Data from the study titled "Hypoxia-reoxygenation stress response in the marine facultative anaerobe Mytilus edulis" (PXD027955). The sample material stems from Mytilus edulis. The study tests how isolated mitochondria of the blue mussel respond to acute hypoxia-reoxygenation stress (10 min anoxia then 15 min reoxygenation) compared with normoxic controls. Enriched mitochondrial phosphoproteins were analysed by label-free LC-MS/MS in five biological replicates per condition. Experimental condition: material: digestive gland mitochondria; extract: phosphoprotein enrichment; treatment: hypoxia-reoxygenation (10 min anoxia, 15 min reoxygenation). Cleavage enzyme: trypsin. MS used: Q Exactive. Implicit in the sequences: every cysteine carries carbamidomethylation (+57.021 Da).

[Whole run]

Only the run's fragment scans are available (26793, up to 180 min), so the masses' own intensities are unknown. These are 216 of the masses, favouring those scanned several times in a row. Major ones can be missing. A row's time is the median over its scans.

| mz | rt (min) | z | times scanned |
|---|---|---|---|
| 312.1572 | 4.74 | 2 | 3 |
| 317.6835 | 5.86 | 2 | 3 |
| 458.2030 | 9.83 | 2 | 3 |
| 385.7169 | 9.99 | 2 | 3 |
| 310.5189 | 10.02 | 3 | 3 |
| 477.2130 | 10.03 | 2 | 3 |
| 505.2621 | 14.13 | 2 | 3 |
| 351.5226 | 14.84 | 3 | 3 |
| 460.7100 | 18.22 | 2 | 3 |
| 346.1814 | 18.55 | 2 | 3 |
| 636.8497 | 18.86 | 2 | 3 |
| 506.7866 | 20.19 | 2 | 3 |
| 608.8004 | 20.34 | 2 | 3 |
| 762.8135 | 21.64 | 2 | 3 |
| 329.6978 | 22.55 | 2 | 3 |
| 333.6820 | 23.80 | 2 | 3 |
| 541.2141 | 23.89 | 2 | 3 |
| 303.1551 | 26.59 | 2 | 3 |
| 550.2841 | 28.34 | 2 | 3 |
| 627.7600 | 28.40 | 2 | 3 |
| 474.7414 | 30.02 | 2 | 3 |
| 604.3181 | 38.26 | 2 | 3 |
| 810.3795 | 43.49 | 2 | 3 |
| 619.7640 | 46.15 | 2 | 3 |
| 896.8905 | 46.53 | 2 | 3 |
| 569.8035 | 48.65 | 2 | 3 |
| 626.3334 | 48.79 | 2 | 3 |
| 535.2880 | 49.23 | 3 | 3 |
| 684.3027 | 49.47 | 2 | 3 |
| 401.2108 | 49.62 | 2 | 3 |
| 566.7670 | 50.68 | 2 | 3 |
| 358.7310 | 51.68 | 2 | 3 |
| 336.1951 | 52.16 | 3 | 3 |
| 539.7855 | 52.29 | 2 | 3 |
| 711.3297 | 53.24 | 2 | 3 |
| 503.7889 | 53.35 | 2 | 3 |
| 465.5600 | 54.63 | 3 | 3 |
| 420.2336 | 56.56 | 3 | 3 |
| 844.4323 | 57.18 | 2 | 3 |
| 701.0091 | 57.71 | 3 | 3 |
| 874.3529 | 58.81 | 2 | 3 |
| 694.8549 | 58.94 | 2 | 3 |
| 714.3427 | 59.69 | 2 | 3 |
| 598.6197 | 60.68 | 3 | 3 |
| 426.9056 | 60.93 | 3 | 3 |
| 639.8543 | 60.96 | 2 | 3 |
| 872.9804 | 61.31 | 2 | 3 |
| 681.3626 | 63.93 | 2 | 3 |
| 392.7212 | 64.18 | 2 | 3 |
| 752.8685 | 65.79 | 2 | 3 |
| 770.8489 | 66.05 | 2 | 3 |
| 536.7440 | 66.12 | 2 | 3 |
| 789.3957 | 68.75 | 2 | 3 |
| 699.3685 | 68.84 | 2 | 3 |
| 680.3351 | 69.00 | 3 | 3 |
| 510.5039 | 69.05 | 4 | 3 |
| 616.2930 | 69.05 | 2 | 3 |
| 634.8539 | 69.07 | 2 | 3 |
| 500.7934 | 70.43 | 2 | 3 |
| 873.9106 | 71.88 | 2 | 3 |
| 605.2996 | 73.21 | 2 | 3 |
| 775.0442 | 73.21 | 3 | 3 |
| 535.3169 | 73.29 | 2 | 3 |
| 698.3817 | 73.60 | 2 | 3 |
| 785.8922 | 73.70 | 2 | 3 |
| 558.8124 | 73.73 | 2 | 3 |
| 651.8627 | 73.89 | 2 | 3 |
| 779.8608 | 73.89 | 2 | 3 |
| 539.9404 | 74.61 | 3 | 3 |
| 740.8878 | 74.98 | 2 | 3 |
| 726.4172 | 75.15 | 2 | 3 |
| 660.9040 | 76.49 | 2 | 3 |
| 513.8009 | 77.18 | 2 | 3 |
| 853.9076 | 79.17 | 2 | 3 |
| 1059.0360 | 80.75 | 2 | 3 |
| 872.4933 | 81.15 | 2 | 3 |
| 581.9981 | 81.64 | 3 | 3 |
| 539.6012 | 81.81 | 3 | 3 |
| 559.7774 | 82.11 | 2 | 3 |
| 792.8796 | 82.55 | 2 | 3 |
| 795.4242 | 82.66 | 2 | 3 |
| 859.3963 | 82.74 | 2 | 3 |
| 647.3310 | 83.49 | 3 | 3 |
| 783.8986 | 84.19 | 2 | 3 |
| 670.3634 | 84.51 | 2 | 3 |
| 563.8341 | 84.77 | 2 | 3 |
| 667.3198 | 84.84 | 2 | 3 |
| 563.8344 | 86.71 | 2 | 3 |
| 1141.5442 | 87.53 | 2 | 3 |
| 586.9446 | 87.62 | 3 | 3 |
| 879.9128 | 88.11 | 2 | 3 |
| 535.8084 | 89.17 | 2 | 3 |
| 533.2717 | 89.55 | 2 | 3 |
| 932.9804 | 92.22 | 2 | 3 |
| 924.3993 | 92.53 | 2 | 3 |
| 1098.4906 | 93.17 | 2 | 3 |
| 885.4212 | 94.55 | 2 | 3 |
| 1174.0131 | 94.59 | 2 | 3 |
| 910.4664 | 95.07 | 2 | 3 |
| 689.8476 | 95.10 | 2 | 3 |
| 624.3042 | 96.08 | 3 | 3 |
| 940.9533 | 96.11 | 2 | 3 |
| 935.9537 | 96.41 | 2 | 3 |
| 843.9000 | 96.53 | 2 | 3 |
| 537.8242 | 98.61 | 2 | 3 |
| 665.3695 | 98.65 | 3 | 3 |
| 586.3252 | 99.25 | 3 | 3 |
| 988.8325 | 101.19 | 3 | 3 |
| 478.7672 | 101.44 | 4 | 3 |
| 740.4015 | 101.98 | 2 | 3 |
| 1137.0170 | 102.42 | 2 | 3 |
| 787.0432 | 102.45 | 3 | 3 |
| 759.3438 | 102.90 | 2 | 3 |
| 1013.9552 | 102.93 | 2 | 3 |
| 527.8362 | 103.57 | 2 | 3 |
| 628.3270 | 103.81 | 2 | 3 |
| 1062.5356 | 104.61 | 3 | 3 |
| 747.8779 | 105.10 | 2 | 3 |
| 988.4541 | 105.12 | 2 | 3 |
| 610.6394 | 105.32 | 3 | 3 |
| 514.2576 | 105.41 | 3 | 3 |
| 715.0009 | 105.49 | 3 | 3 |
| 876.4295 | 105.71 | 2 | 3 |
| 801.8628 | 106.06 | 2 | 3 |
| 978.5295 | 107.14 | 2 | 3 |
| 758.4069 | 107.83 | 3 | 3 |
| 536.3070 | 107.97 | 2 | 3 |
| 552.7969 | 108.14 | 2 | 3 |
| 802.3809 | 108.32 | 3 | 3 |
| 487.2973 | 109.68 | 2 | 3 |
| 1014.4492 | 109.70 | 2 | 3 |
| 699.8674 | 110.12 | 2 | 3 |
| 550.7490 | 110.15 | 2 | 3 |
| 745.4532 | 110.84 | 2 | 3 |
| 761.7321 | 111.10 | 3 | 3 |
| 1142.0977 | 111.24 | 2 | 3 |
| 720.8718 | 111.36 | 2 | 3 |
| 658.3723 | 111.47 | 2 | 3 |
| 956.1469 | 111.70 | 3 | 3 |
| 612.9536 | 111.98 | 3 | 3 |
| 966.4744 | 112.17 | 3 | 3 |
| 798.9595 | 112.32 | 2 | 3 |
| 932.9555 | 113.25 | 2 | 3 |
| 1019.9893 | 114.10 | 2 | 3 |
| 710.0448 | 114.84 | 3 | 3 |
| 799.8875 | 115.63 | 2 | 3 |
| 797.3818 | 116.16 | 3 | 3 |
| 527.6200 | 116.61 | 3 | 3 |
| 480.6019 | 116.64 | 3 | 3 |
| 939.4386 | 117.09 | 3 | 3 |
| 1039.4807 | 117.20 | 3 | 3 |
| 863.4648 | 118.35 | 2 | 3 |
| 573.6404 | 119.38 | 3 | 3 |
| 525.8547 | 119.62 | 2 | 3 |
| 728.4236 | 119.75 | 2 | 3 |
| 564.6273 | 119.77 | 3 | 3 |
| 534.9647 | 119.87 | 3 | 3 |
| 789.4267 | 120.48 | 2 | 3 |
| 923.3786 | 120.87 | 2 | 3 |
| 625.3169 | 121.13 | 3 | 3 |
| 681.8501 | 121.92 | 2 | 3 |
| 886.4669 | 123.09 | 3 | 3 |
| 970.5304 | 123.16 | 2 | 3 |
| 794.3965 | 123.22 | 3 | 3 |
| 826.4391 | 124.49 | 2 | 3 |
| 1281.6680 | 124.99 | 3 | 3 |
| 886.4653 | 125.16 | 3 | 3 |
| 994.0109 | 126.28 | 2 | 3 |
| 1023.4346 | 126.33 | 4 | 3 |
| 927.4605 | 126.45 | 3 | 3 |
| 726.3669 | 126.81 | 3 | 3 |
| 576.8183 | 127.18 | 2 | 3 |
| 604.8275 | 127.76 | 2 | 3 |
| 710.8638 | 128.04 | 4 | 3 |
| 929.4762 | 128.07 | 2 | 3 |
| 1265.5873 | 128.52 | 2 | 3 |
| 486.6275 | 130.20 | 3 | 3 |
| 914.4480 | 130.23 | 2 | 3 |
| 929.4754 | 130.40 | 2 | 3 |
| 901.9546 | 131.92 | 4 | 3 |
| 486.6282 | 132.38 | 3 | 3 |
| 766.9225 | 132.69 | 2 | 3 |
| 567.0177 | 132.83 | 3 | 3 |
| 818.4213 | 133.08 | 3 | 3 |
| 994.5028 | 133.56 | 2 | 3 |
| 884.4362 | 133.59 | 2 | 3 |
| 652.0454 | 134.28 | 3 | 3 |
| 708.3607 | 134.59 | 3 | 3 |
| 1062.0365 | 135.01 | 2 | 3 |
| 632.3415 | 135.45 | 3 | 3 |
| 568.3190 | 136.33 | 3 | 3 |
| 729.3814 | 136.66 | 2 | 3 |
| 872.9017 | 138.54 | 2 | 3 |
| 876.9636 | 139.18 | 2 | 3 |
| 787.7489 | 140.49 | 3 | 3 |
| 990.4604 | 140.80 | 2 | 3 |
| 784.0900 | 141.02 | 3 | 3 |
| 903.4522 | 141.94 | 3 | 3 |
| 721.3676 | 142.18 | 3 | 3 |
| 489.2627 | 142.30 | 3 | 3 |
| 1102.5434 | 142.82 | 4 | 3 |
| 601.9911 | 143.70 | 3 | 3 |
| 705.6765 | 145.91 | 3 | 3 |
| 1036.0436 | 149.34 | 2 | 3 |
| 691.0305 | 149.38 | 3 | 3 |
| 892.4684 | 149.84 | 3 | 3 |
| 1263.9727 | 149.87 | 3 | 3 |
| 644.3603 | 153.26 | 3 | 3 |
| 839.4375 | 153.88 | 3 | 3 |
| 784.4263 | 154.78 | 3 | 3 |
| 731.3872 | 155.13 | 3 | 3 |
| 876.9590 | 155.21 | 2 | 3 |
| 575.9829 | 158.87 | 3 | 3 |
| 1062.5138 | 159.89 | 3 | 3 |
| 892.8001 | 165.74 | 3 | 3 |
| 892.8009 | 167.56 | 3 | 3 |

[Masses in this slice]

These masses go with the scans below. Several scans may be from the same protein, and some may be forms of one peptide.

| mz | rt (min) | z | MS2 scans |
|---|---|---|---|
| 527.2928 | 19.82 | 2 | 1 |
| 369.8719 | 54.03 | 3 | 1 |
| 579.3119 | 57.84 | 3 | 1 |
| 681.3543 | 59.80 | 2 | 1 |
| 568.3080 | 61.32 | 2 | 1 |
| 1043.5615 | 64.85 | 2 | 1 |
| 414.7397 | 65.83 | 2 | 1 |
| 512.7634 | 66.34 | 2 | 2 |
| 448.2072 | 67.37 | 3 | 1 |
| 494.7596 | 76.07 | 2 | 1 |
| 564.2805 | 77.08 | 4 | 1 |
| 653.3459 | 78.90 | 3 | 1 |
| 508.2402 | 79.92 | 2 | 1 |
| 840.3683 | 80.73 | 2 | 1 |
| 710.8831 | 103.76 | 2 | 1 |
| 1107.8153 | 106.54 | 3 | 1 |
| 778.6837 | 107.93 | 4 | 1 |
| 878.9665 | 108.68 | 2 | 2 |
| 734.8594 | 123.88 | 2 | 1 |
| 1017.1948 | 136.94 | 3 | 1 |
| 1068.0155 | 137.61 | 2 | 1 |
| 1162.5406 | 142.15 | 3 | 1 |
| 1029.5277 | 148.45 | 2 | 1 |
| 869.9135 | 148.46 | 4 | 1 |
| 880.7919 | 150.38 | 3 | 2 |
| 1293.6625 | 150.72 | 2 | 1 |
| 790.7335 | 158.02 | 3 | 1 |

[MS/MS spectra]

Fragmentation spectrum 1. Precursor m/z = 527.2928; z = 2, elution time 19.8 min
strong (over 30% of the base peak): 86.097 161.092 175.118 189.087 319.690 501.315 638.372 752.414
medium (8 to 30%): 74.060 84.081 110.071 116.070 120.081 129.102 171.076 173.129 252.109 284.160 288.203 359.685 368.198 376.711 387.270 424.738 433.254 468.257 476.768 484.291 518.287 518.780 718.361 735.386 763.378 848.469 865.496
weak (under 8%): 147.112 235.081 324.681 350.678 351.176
Possible sequences:
1. TSLNHNVIR | firm, 99%
Identified fragments: 175.118 = y1, 288.203 = y2, 387.270 = y3, 501.315 = y4, 638.372 = y5, 319.690 = y5^2, 752.414 = y6, 376.711 = y6^2, 865.496 = y7, 433.254 = y7^2, 476.768 = y8^2, 189.087 = b2, 484.291 = y4-NH3, 735.386 = y6-NH3, 368.198 = y6-NH3^2, 848.469 = y7-NH3, 424.738 = y7-NH3^2, 468.257 = y8-NH3^2, 171.076 = b2-H2O, 284.160 = b3-H2O, 74.060 = a1, 161.092 = a2, 518.287 = prec-H2O^2, 518.780 = prec-NH3^2, 252.109 = int. NH, 351.176 = int. HNV, 86.097 = imm L/I, 110.071 = imm H

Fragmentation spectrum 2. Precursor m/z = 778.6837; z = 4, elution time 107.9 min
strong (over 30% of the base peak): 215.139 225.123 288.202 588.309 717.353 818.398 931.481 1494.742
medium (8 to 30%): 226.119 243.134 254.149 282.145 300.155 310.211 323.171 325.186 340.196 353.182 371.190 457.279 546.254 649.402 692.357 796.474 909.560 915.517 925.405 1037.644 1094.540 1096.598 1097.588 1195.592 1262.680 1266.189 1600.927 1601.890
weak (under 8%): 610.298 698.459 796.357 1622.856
Possible sequences:
1. ELGAPIPNKPLVFLKPTTTYITEGQDIR | firm, 99%
Identified fragments: 288.202 = y2, 588.309 = y5, 717.353 = y6, 818.398 = y7, 931.481 = y8, 1094.540 = y9, 1195.592 = y10, 1494.742 = y13, 1096.598 = y19^2, 1266.189 = y22^2, 243.134 = b2, 300.155 = b3, 371.190 = b4, 225.123 = b2-H2O, 282.145 = b3-H2O, 353.182 = b4-H2O, 215.139 = a2, 226.119 = int. GAP, 310.211 = int. PLV, 325.186 = int. IPN, 340.196 = int. PNK, 457.279 = int. PLVF, 649.402 = int. PNKPLV, 698.459 = int. PLVFLK

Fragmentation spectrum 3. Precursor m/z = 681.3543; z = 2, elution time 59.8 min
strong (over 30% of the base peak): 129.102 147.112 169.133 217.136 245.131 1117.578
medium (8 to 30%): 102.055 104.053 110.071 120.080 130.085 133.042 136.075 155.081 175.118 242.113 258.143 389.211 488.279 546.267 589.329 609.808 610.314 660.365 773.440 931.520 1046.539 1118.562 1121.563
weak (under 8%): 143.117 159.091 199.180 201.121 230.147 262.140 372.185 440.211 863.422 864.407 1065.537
Possible sequences:
1. IMADGTLATVNQK | good, 90%
Identified fragments: 147.112 = y1, 389.211 = y3, 488.279 = y4, 589.329 = y5, 660.365 = y6, 773.440 = y7, 931.520 = y9, 1046.539 = y10, 1117.578 = y11, 245.131 = b2, 129.102 = y1-H2O, 130.085 = y1-NH3, 258.143 = y2-NH3, 372.185 = y3-NH3, 217.136 = a2, 201.121 = int. TV, 104.053 = imm M

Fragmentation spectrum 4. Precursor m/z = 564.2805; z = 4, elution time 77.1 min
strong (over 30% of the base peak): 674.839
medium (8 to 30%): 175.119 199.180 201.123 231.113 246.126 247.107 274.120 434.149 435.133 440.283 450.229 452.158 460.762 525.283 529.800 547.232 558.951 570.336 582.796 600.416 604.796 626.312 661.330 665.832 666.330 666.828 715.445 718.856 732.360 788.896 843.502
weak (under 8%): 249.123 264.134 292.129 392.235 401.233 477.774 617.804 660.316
Possible sequences:
1. QYCIILDPSDEHGRPQLGR | firm, 99%
Identified fragments: 175.119 = y1, 570.336 = y5, 392.235 = y7^2, 460.762 = y8^2, 525.283 = y9^2, 582.796 = y10^2, 626.312 = y11^2, 674.839 = y12^2, 450.229 = y12^3, 788.896 = y14^2, 292.129 = b2, 452.158 = b3, 617.804 = y11-NH3^2, 665.832 = y12-H2O^2, 666.330 = y12-NH3^2, 274.120 = b2-H2O, 434.149 = b3-H2O, 435.133 = b3-NH3, 547.232 = b4-H2O, 660.316 = b5-H2O, 264.134 = a2, 666.828 = y12-NH3^2 isotope

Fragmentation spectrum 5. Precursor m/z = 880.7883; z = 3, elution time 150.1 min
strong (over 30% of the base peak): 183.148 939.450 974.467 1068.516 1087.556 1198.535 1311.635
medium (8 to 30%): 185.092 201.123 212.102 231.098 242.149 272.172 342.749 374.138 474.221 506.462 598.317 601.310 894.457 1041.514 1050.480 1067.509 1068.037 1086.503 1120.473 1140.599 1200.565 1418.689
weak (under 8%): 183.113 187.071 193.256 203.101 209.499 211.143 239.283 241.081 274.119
Possible sequences:
1. NRDVLFNDIIQLMQSSQSDFLR picked at isotope +1 | good, 90%
Identified fragments: 939.450 = y8, 1067.509 = y9, 1311.635 = y11, 974.467 = b8, 1087.556 = b9, 894.457 = b15^2, 1050.480 = y9-NH3, 242.149 = int. IQ, 1068.516 = y9 isotope

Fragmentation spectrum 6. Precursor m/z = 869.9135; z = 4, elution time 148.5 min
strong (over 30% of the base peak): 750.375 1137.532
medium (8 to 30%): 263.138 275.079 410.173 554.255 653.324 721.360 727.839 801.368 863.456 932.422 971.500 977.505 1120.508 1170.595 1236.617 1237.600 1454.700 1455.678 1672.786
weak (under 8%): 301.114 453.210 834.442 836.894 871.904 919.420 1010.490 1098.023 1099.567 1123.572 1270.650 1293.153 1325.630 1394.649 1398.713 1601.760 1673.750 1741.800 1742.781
Possible sequences:
1. YVM[Oxidation]PPLYSSLHDISDEFASAVCNLPVTYDR picked at isotope +1 | good, 90%
Identified fragments: 453.210 = y3, 554.255 = y4, 653.324 = y5, 750.375 = y6, 863.456 = y7, 977.505 = y8, 1137.532 = y9, 1236.617 = y10, 1394.649 = y12, 1741.800 = y15, 263.138 = b2, 410.173 = b3, 932.422 = b16^2, 1120.508 = b20^2, 1601.760 = b14-H2O, 275.079 = int. CN

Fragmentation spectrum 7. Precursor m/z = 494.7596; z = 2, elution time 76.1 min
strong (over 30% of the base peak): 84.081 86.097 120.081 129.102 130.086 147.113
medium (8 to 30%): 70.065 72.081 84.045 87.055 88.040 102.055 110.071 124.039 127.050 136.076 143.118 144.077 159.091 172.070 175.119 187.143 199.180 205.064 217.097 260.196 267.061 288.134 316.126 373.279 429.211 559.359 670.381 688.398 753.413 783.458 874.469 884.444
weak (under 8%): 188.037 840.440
Possible sequences:
1. NGEEWLIK | firm, 99%
Identified fragments: 147.113 = y1, 260.196 = y2, 373.279 = y3, 559.359 = y4, 688.398 = y5, 874.469 = y7, 172.070 = b2, 129.102 = y1-H2O, 130.086 = y1-NH3, 87.055 = a1, 144.077 = a2, 288.134 = int. EW-CO, 316.126 = int. EW, 429.211 = int. EWL, 84.045 = imm E-H2O, 84.081 = imm K-NH3, 86.097 = imm L/I, 102.055 = imm E, 159.091 = imm W

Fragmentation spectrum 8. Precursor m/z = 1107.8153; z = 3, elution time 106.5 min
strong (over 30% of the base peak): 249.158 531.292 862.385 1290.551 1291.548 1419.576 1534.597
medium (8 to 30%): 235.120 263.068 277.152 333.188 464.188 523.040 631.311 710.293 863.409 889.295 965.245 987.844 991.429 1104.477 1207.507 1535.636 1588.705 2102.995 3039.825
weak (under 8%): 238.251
Possible sequences:
1. YIYNSPHNDWPSLAQDPDTDESEDPTWK picked at isotope +1 | good, 90%
Identified fragments: 333.188 = y2, 531.292 = y4, 862.385 = y7, 991.429 = y8, 1207.507 = y10, 1419.576 = y12, 710.293 = y12^2, 1534.597 = y13, 277.152 = b2, 1104.477 = b9, 1290.551 = b10, 249.158 = a2, 464.188 = int. PHND, 1291.548 = b10 isotope

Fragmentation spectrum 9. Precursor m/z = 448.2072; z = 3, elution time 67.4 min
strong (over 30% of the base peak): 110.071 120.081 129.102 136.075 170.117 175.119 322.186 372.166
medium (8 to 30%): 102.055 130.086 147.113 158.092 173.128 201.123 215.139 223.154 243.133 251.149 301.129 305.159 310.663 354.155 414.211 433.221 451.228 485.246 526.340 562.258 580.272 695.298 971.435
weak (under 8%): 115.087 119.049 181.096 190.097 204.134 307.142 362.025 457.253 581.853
Possible sequences:
1. AYHIYDEEFR | firm, 99%
Identified fragments: 175.119 = y1, 322.186 = y2, 451.228 = y3, 580.272 = y4, 695.298 = y5, 372.166 = b3, 485.246 = b4, 158.092 = y1-NH3, 305.159 = y2-NH3, 433.221 = y3-H2O, 562.258 = y4-H2O, 354.155 = b3-H2O, 457.253 = a4, 223.154 = int. HI-CO, 251.149 = int. HI, 301.129 = int. YH, 414.211 = int. YHI, 102.055 = imm E, 110.071 = imm H, 120.081 = imm F, 136.075 = imm Y

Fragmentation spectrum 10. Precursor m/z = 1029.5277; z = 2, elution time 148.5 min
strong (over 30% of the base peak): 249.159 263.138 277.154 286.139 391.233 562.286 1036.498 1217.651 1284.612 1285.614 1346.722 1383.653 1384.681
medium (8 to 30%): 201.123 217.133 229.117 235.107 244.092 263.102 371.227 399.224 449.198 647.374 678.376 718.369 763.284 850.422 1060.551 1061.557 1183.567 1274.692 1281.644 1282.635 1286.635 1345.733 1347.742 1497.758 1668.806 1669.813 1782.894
Possible sequences:
1. YLLGDIVTFGEGDSSIKPF | firm, 99%
Identified fragments: 263.138 = y2, 391.233 = y3, 678.376 = y6, 850.422 = y8, 1036.498 = y10, 1183.567 = y11, 1284.612 = y12, 1383.653 = y13, 1668.806 = y16, 277.154 = b2, 562.286 = b5, 1061.557 = b10-H2O, 249.159 = a2, 201.123 = int. VT, 229.117 = int. DI, 244.092 = int. GEG, 286.139 = int. LGD, 399.224 = int. LLGD, 1285.614 = y12 isotope, 1669.813 = y16 isotope

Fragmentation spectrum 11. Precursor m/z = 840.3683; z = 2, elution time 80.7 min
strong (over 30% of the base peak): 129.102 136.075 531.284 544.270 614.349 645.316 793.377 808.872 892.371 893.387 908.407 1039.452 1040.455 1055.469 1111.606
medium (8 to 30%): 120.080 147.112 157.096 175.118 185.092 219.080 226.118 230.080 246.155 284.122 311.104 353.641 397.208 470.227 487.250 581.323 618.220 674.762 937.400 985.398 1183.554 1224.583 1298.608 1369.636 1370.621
Possible sequences:
1. YM[Oxidation]ADKFDFDVGEAR | firm, 99%
Identified fragments: 175.118 = y1, 246.155 = y2, 531.284 = y5, 793.377 = y7, 908.407 = y8, 1055.469 = y9, 1183.554 = y10, 1298.608 = y11, 1369.636 = y12, 311.104 = b2, 120.080 = imm F, 136.075 = imm Y

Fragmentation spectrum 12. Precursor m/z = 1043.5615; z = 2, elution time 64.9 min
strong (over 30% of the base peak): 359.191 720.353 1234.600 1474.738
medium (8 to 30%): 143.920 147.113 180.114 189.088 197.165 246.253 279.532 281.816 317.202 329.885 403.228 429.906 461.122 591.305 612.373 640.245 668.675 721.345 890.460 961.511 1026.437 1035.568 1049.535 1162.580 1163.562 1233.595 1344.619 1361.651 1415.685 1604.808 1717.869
Possible sequences:
1. KQLLELQANSAAVESTGQAK | firm, 99%
Identified fragments: 147.113 = y1, 403.228 = y4, 591.305 = y6, 720.353 = y7, 890.460 = y9, 961.511 = y10, 1162.580 = y12, 1233.595 = y13, 1361.651 = y14, 1474.738 = y15, 612.373 = b5, 1344.619 = y14-NH3, 189.088 = int. ST

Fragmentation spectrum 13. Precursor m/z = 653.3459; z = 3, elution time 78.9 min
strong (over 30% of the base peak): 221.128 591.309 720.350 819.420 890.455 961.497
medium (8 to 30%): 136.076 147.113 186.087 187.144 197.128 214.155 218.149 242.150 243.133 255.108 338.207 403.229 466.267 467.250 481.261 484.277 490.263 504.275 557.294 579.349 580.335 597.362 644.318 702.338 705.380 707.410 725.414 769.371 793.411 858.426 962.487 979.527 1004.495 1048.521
Against scan 12, this peptide measures about 128.09 Da lighter. The peaks in common include that scan's y1, y4, y6, y7, y9 and y10. Moved by the same mass: that scan's b5 to 484.277 (b4 here).
Possible sequences:
1. QLLELQANSAAVESTGQAK | firm, 99%
Identified fragments: 147.113 = y1, 218.149 = y2, 403.229 = y4, 504.275 = y5, 591.309 = y6, 720.350 = y7, 819.420 = y8, 890.455 = y9, 961.497 = y10, 1048.521 = y11, 242.150 = b2, 484.277 = b4, 597.362 = b5, 725.414 = b6, 702.338 = y7-H2O, 338.207 = b3-NH3, 466.267 = b4-H2O, 467.250 = b4-NH3, 579.349 = b5-H2O, 580.335 = b5-NH3, 707.410 = b6-H2O, 979.527 = b9-H2O, 214.155 = a2, 186.087 = int. AN, 243.133 = int. LE

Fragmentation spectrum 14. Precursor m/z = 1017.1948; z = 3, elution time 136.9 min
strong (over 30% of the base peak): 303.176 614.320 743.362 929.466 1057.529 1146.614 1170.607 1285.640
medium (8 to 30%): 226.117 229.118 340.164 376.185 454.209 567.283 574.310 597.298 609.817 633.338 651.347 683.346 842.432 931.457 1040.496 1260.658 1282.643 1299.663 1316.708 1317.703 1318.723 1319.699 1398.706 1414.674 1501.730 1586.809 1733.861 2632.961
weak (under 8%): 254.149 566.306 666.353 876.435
Possible sequences:
1. EVFKFPQNNLVFTSIDIQSVEPVDQR | firm, 99%
Identified fragments: 303.176 = y2, 614.320 = y5, 743.362 = y6, 842.432 = y7, 929.466 = y8, 1057.529 = y9, 1170.607 = y10, 1285.640 = y11, 1398.706 = y12, 1586.809 = y14, 1733.861 = y15, 229.118 = b2, 376.185 = b3, 651.347 = b5, 1316.708 = b11, 597.298 = y5-NH3, 1040.496 = y9-NH3, 633.338 = b5-H2O, 1299.663 = b11-NH3, 226.117 = int. PQ, 567.283 = int. PQNNL, 666.353 = int. PQNNLV

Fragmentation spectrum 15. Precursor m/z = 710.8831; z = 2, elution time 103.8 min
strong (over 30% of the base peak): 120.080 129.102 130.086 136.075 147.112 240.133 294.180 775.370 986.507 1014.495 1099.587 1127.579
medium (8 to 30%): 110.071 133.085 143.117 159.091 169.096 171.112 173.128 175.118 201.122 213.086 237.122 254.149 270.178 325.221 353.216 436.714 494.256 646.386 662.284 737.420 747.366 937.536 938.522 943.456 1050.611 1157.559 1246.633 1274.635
Possible sequences:
1. RNDEFLPAALFK | firm, 99%
Identified fragments: 147.112 = y1, 294.180 = y2, 646.386 = y6, 662.284 = b5, 775.370 = b6, 436.714 = b7^2, 943.456 = b8, 1014.495 = b9, 1127.579 = b10, 1274.635 = b11, 129.102 = y1-H2O, 130.086 = y1-NH3, 1246.633 = y11-H2O, 1099.587 = a10, 169.096 = int. PA, 240.133 = int. PAA, 353.216 = int. LPAA, 120.080 = imm F

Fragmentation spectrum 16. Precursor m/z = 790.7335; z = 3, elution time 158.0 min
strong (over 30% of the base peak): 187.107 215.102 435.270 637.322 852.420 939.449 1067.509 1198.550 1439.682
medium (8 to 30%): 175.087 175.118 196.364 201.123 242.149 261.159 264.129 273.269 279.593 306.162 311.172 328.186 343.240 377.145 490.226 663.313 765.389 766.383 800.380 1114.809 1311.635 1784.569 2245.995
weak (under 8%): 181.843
Possible sequences:
1. DVLFNDIIQLMQSSQSDFLR picked at isotope +1 | good, 95%
Identified fragments: 175.118 = y1, 435.270 = y3, 765.389 = y6, 852.420 = y7, 939.449 = y8, 1067.509 = y9, 1198.550 = y10, 1311.635 = y11, 1439.682 = y12, 215.102 = b2, 328.186 = b3, 800.380 = b7-NH3, 187.107 = a2, 242.149 = int. IQ, 261.159 = int. LF, 377.145 = int. FND, 490.226 = int. LFND

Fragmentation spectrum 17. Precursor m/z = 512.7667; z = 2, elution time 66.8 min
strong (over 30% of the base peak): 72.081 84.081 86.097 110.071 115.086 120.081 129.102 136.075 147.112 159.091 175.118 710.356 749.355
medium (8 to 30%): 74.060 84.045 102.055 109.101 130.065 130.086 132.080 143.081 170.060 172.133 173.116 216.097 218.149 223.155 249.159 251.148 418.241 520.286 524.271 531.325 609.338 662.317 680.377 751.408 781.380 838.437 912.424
Possible sequences:
1. WSAASAYLR | good, 85%
Identified fragments: 175.118 = y1, 609.338 = y5, 680.377 = y6, 751.408 = y7, 838.437 = y8, 86.097 = imm L/I, 136.075 = imm Y, 159.091 = imm W

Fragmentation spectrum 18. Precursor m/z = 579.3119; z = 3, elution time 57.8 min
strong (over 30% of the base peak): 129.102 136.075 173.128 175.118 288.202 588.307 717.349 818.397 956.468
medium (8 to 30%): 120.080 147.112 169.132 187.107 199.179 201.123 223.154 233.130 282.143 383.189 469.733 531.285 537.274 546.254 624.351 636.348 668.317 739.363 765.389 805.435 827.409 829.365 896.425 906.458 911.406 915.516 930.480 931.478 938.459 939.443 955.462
Compared with scan 2, the neutral mass is about 1375.79 Da lighter. The peaks in common include scan 2's y2, y5, y6, y7 and y8.
Possible sequences:
1. LKPTTTYITEGQDIR | firm, 99%
Identified fragments: 175.118 = y1, 288.202 = y2, 531.285 = y4, 588.307 = y5, 717.349 = y6, 818.397 = y7, 931.478 = y8, 805.435 = b7, 739.363 = y13-NH3^2, 136.075 = imm Y

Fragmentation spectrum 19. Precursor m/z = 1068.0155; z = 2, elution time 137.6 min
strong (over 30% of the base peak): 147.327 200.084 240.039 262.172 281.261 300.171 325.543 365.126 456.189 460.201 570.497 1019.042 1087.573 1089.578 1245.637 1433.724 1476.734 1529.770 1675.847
Possible sequences:
1. IWCFGPEGTGPNLLMDVTK | tentative, 60%
Identified fragments: 1087.573 = y10, 1245.637 = y12, 1675.847 = y16, 300.171 = b2, 460.201 = b3, 365.126 = int. CFG

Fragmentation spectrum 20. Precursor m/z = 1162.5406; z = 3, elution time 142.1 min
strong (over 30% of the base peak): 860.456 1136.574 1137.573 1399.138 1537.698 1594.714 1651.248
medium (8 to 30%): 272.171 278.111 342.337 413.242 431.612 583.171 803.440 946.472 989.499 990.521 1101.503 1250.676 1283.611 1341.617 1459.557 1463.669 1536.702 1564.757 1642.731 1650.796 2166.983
Possible sequences: no peptide assigned

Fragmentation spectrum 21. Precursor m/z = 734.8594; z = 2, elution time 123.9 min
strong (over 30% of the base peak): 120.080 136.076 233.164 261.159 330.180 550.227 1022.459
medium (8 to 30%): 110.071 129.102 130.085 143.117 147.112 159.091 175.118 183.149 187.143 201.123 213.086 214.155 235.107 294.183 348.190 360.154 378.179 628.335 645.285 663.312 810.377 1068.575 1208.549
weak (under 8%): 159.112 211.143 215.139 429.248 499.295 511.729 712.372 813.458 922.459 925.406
Possible sequences: no confident match

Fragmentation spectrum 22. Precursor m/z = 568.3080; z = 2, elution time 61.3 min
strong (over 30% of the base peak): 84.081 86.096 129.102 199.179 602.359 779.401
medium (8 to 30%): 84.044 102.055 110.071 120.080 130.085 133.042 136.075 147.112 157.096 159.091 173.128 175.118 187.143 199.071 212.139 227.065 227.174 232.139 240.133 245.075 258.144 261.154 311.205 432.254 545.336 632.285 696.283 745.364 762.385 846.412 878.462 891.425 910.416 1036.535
Possible sequences:
1. VGTVGSFNLNK | firm, 99%
Identified fragments: 147.112 = y1, 261.154 = y2, 779.401 = y7, 878.462 = y8, 1036.535 = y10, 157.096 = b2, 258.144 = b3, 130.085 = y1-NH3, 240.133 = b3-H2O, 129.102 = a2, 84.081 = imm K-NH3, 86.096 = imm L/I, 120.080 = imm F

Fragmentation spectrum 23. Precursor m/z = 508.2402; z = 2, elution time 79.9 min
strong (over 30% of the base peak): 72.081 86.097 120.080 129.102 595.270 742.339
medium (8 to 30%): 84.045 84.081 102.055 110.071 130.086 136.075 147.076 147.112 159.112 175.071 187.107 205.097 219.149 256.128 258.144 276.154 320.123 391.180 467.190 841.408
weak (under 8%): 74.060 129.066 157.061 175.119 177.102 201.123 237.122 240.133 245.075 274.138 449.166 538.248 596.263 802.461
Possible sequences:
1. SSVFGFDEK | firm, 99%
Identified fragments: 147.112 = y1, 276.154 = y2, 391.180 = y3, 538.248 = y4, 595.270 = y5, 742.339 = y6, 841.408 = y7, 175.071 = b2, 274.138 = b3, 129.102 = y1-H2O, 130.086 = y1-NH3, 258.144 = y2-H2O, 157.061 = b2-H2O, 256.128 = b3-H2O, 147.076 = a2, 159.112 = int. SV-CO, 177.102 = int. FG-CO, 187.107 = int. SV, 205.097 = int. FG, 245.075 = int. DE, 320.123 = int. GFD, 449.166 = int. GFDE, 467.190 = int. FGFD, 72.081 = imm V, 84.045 = imm E-H2O, 84.081 = imm K-NH3, 102.055 = imm E, 120.080 = imm F

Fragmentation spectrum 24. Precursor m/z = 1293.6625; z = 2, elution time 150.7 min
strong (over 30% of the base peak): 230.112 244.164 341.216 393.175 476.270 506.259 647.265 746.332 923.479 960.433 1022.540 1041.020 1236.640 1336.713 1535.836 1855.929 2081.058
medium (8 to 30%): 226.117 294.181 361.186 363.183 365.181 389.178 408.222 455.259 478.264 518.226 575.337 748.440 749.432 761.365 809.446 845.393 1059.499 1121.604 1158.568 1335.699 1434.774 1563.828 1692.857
Possible sequences:
1. TGAYLPGAYEEVVDVVNAYVLTDK | good, 90%
Identified fragments: 363.183 = y3, 476.270 = y4, 575.337 = y5, 809.446 = y7, 923.479 = y8, 1022.540 = y9, 1121.604 = y10, 1236.640 = y11, 1335.699 = y12, 1434.774 = y13, 1563.828 = y14, 1692.857 = y15, 1855.929 = y16, 2081.058 = y19, 1041.020 = y19^2, 230.112 = b3, 393.175 = b4, 506.259 = b5, 365.181 = a4, 478.264 = a5, 226.117 = int. PGA, 389.178 = int. PGAY, 518.226 = int. PGAYE, 647.265 = int. PGAYEE

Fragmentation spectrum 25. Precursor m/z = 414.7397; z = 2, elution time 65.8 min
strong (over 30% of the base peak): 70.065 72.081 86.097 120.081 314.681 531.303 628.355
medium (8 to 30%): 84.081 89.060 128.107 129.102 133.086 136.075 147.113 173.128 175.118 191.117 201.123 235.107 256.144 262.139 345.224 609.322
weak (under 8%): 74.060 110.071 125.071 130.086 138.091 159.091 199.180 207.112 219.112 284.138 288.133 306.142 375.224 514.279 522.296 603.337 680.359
Possible sequences:
1. VTPWGLR | good, 95%
Identified fragments: 175.118 = y1, 345.224 = y3, 531.303 = y4, 628.355 = y5, 314.681 = y5^2, 201.123 = b2, 514.279 = y4-NH3, 173.128 = a2, 256.144 = int. PW-CO, 284.138 = int. PW, 70.065 = imm P, 72.081 = imm V, 74.060 = imm T, 86.097 = imm L/I, 159.091 = imm W

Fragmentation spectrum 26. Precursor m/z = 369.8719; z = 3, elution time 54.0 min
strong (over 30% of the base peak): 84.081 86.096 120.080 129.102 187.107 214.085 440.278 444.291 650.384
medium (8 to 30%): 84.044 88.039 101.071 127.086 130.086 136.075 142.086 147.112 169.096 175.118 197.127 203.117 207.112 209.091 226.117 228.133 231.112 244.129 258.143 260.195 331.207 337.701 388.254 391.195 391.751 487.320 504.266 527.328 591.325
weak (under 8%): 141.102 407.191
Possible sequences:
1. DVDKYVQIK | firm, 99%
Identified fragments: 147.112 = y1, 260.195 = y2, 388.254 = y3, 487.320 = y4, 650.384 = y5, 129.102 = y1-H2O, 130.086 = y1-NH3, 88.039 = a1, 187.107 = a2, 391.195 = int. YVQ, 407.191 = int. DKY, 84.044 = imm Q-NH3, 84.081 = imm K-NH3, 86.096 = imm L/I, 101.071 = imm Q, 136.075 = imm Y

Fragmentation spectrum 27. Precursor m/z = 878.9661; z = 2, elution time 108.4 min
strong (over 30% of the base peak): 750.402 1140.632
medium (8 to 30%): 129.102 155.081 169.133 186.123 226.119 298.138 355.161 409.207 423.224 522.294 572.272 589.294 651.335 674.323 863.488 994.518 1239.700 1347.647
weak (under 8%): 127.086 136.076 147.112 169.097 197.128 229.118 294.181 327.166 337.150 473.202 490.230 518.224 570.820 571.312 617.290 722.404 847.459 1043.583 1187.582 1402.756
Possible sequences:
1. GPAEYVPPVEVEVIMK | firm, 99%
Identified fragments: 147.112 = y1, 847.459 = y7, 1043.583 = y9, 522.294 = y9^2, 1140.632 = y10, 570.820 = y10^2, 1239.700 = y11, 1402.756 = y12, 155.081 = b2, 226.119 = b3, 355.161 = b4, 518.224 = b5, 617.290 = b6, 129.102 = y1-H2O, 337.150 = b4-H2O, 127.086 = a2, 327.166 = a4, 490.230 = a5, 589.294 = a6, 169.097 = int. PA, 169.133 = int. VP-CO, 197.128 = int. VP, 229.118 = int. VE, 294.181 = int. VPP, 298.138 = int. PAE, 423.224 = int. PPVE, 651.335 = int. PPVEVE, 136.076 = imm Y

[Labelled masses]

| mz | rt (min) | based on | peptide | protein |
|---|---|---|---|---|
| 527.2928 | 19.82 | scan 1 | TSLNHNVIR | Uncharacterized protein (A0A8S3R3D8) |
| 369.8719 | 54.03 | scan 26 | DVDKYVQIK | B30.2/SPRY domain-containing protein (A0A8S3UXC0) |
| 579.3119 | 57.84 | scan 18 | LKPTTTYITEGQDIR | oxaloacetate tautomerase (A0A8S3PNM3) |
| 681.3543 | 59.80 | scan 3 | IMADGTLATVNQK | beta-glucosidase (A0A8S3RP85) |
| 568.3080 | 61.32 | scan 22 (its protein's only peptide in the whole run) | VGTVGSFNLNK | Nodal modulator 3,Nodal modulator 1,Nodal modulator 2 (A0A8S3PQE1) (rests on one peptide) |
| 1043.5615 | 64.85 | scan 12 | KQLLELQANSAAVESTGQAK | Major vault protein (A0A8S3PSE1) |
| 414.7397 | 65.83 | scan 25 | VTPWGLR | beta-glucosidase (A0A8S3RPA1) |
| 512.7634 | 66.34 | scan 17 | WSAASAYLR | - |
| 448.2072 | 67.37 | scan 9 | AYHIYDEEFR | beta-glucosidase (A0A8S3RPA1) |
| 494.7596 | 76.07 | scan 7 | NGEEWLIK | Major vault protein (A0A8S3PSE1) |
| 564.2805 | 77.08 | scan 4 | QYCIILDPSDEHGRPQLGR | Major vault protein (A0A8S3PSE1) |
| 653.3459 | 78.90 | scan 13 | QLLELQANSAAVESTGQAK | Major vault protein (A0A8S3PSE1) |
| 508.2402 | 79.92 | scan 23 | SSVFGFDEK | a variant or close relative of Major vault protein (A0A8S3PSE1) |
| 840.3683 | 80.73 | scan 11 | YM[Oxidation]ADKFDFDVGEAR | EEF2 (A0A8S3SSX2) |
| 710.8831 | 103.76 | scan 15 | RNDEFLPAALFK | TMBIM6 (A0A8S3TB11) |
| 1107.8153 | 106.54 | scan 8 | YIYNSPHNDWPSLAQDPDTDESEDPTWK picked at isotope +1 | beta-glucosidase (A0A8S3RP85) |
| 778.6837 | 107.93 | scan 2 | ELGAPIPNKPLVFLKPTTTYITEGQDIR | oxaloacetate tautomerase (A0A8S3PNM3) |
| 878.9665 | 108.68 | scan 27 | GPAEYVPPVEVEVIMK | Major vault protein (A0A8S3PSE1) |
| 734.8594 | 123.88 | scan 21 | unknown | - |
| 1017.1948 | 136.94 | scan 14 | EVFKFPQNNLVFTSIDIQSVEPVDQR | Major vault protein (A0A8S3PSE1) |
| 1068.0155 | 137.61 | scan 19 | IWCFGPEGTGPNLLMDVTK (uncertain) | EEF2 (A0A8S3SSX2), if the peptide is right |
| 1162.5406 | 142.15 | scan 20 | unknown | - |
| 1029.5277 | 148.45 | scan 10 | YLLGDIVTFGEGDSSIKPF | Uncharacterized protein (A0A8S3R3D8) |
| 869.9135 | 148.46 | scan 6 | YVM[Oxidation]PPLYSSLHDISDEFASAVCNLPVTYDR picked at isotope +1 | Uncharacterized protein (A0A8S3R3D8) |
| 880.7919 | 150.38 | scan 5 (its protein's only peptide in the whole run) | NRDVLFNDIIQLMQSSQSDFLR picked at isotope +1 | MYO1 (A0A8S3RKM6) (rests on one peptide) |
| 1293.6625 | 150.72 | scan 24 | TGAYLPGAYEEVVDVVNAYVLTDK | Major vault protein (A0A8S3PSE1) |
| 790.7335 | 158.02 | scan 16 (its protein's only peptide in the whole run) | DVLFNDIIQLMQSSQSDFLR picked at isotope +1 | MYO1 (A0A8S3RKM6) (rests on one peptide) |

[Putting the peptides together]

- Scans 1, 6 and 10: 3 peptides of Uncharacterized protein (MEDL_18151, A0A8S3R3D8). These scans cover residues 100-118, 133-141 and 154-183 of its 199 residues.
- Scans 2 and 18: 2 peptides of oxaloacetate tautomerase (MEDL_638, A0A8S3PNM3). These scans cover residues 77-104 of its 271 residues.
- Scans 3 and 8: 2 peptides of beta-glucosidase (MEDL_24488, A0A8S3RP85). These scans cover residues 338-365 and 592-604 of its 892 residues.
- Scans 4, 7, 12, 13, 14, 23, 24 and 27: 8 peptides of Major vault protein (MEDL_1285, A0A8S3PSE1) or of its close relatives.
- Scans 5 and 16: 2 peptides of MYO1 (MEDL_23864, A0A8S3RKM6). These scans cover residues 455-476 of its 1043 residues.
- Scans 9 and 25: 2 peptides of beta-glucosidase (MEDL_24504, A0A8S3RPA1). These scans cover residues 174-183 and 294-300 of its 885 residues.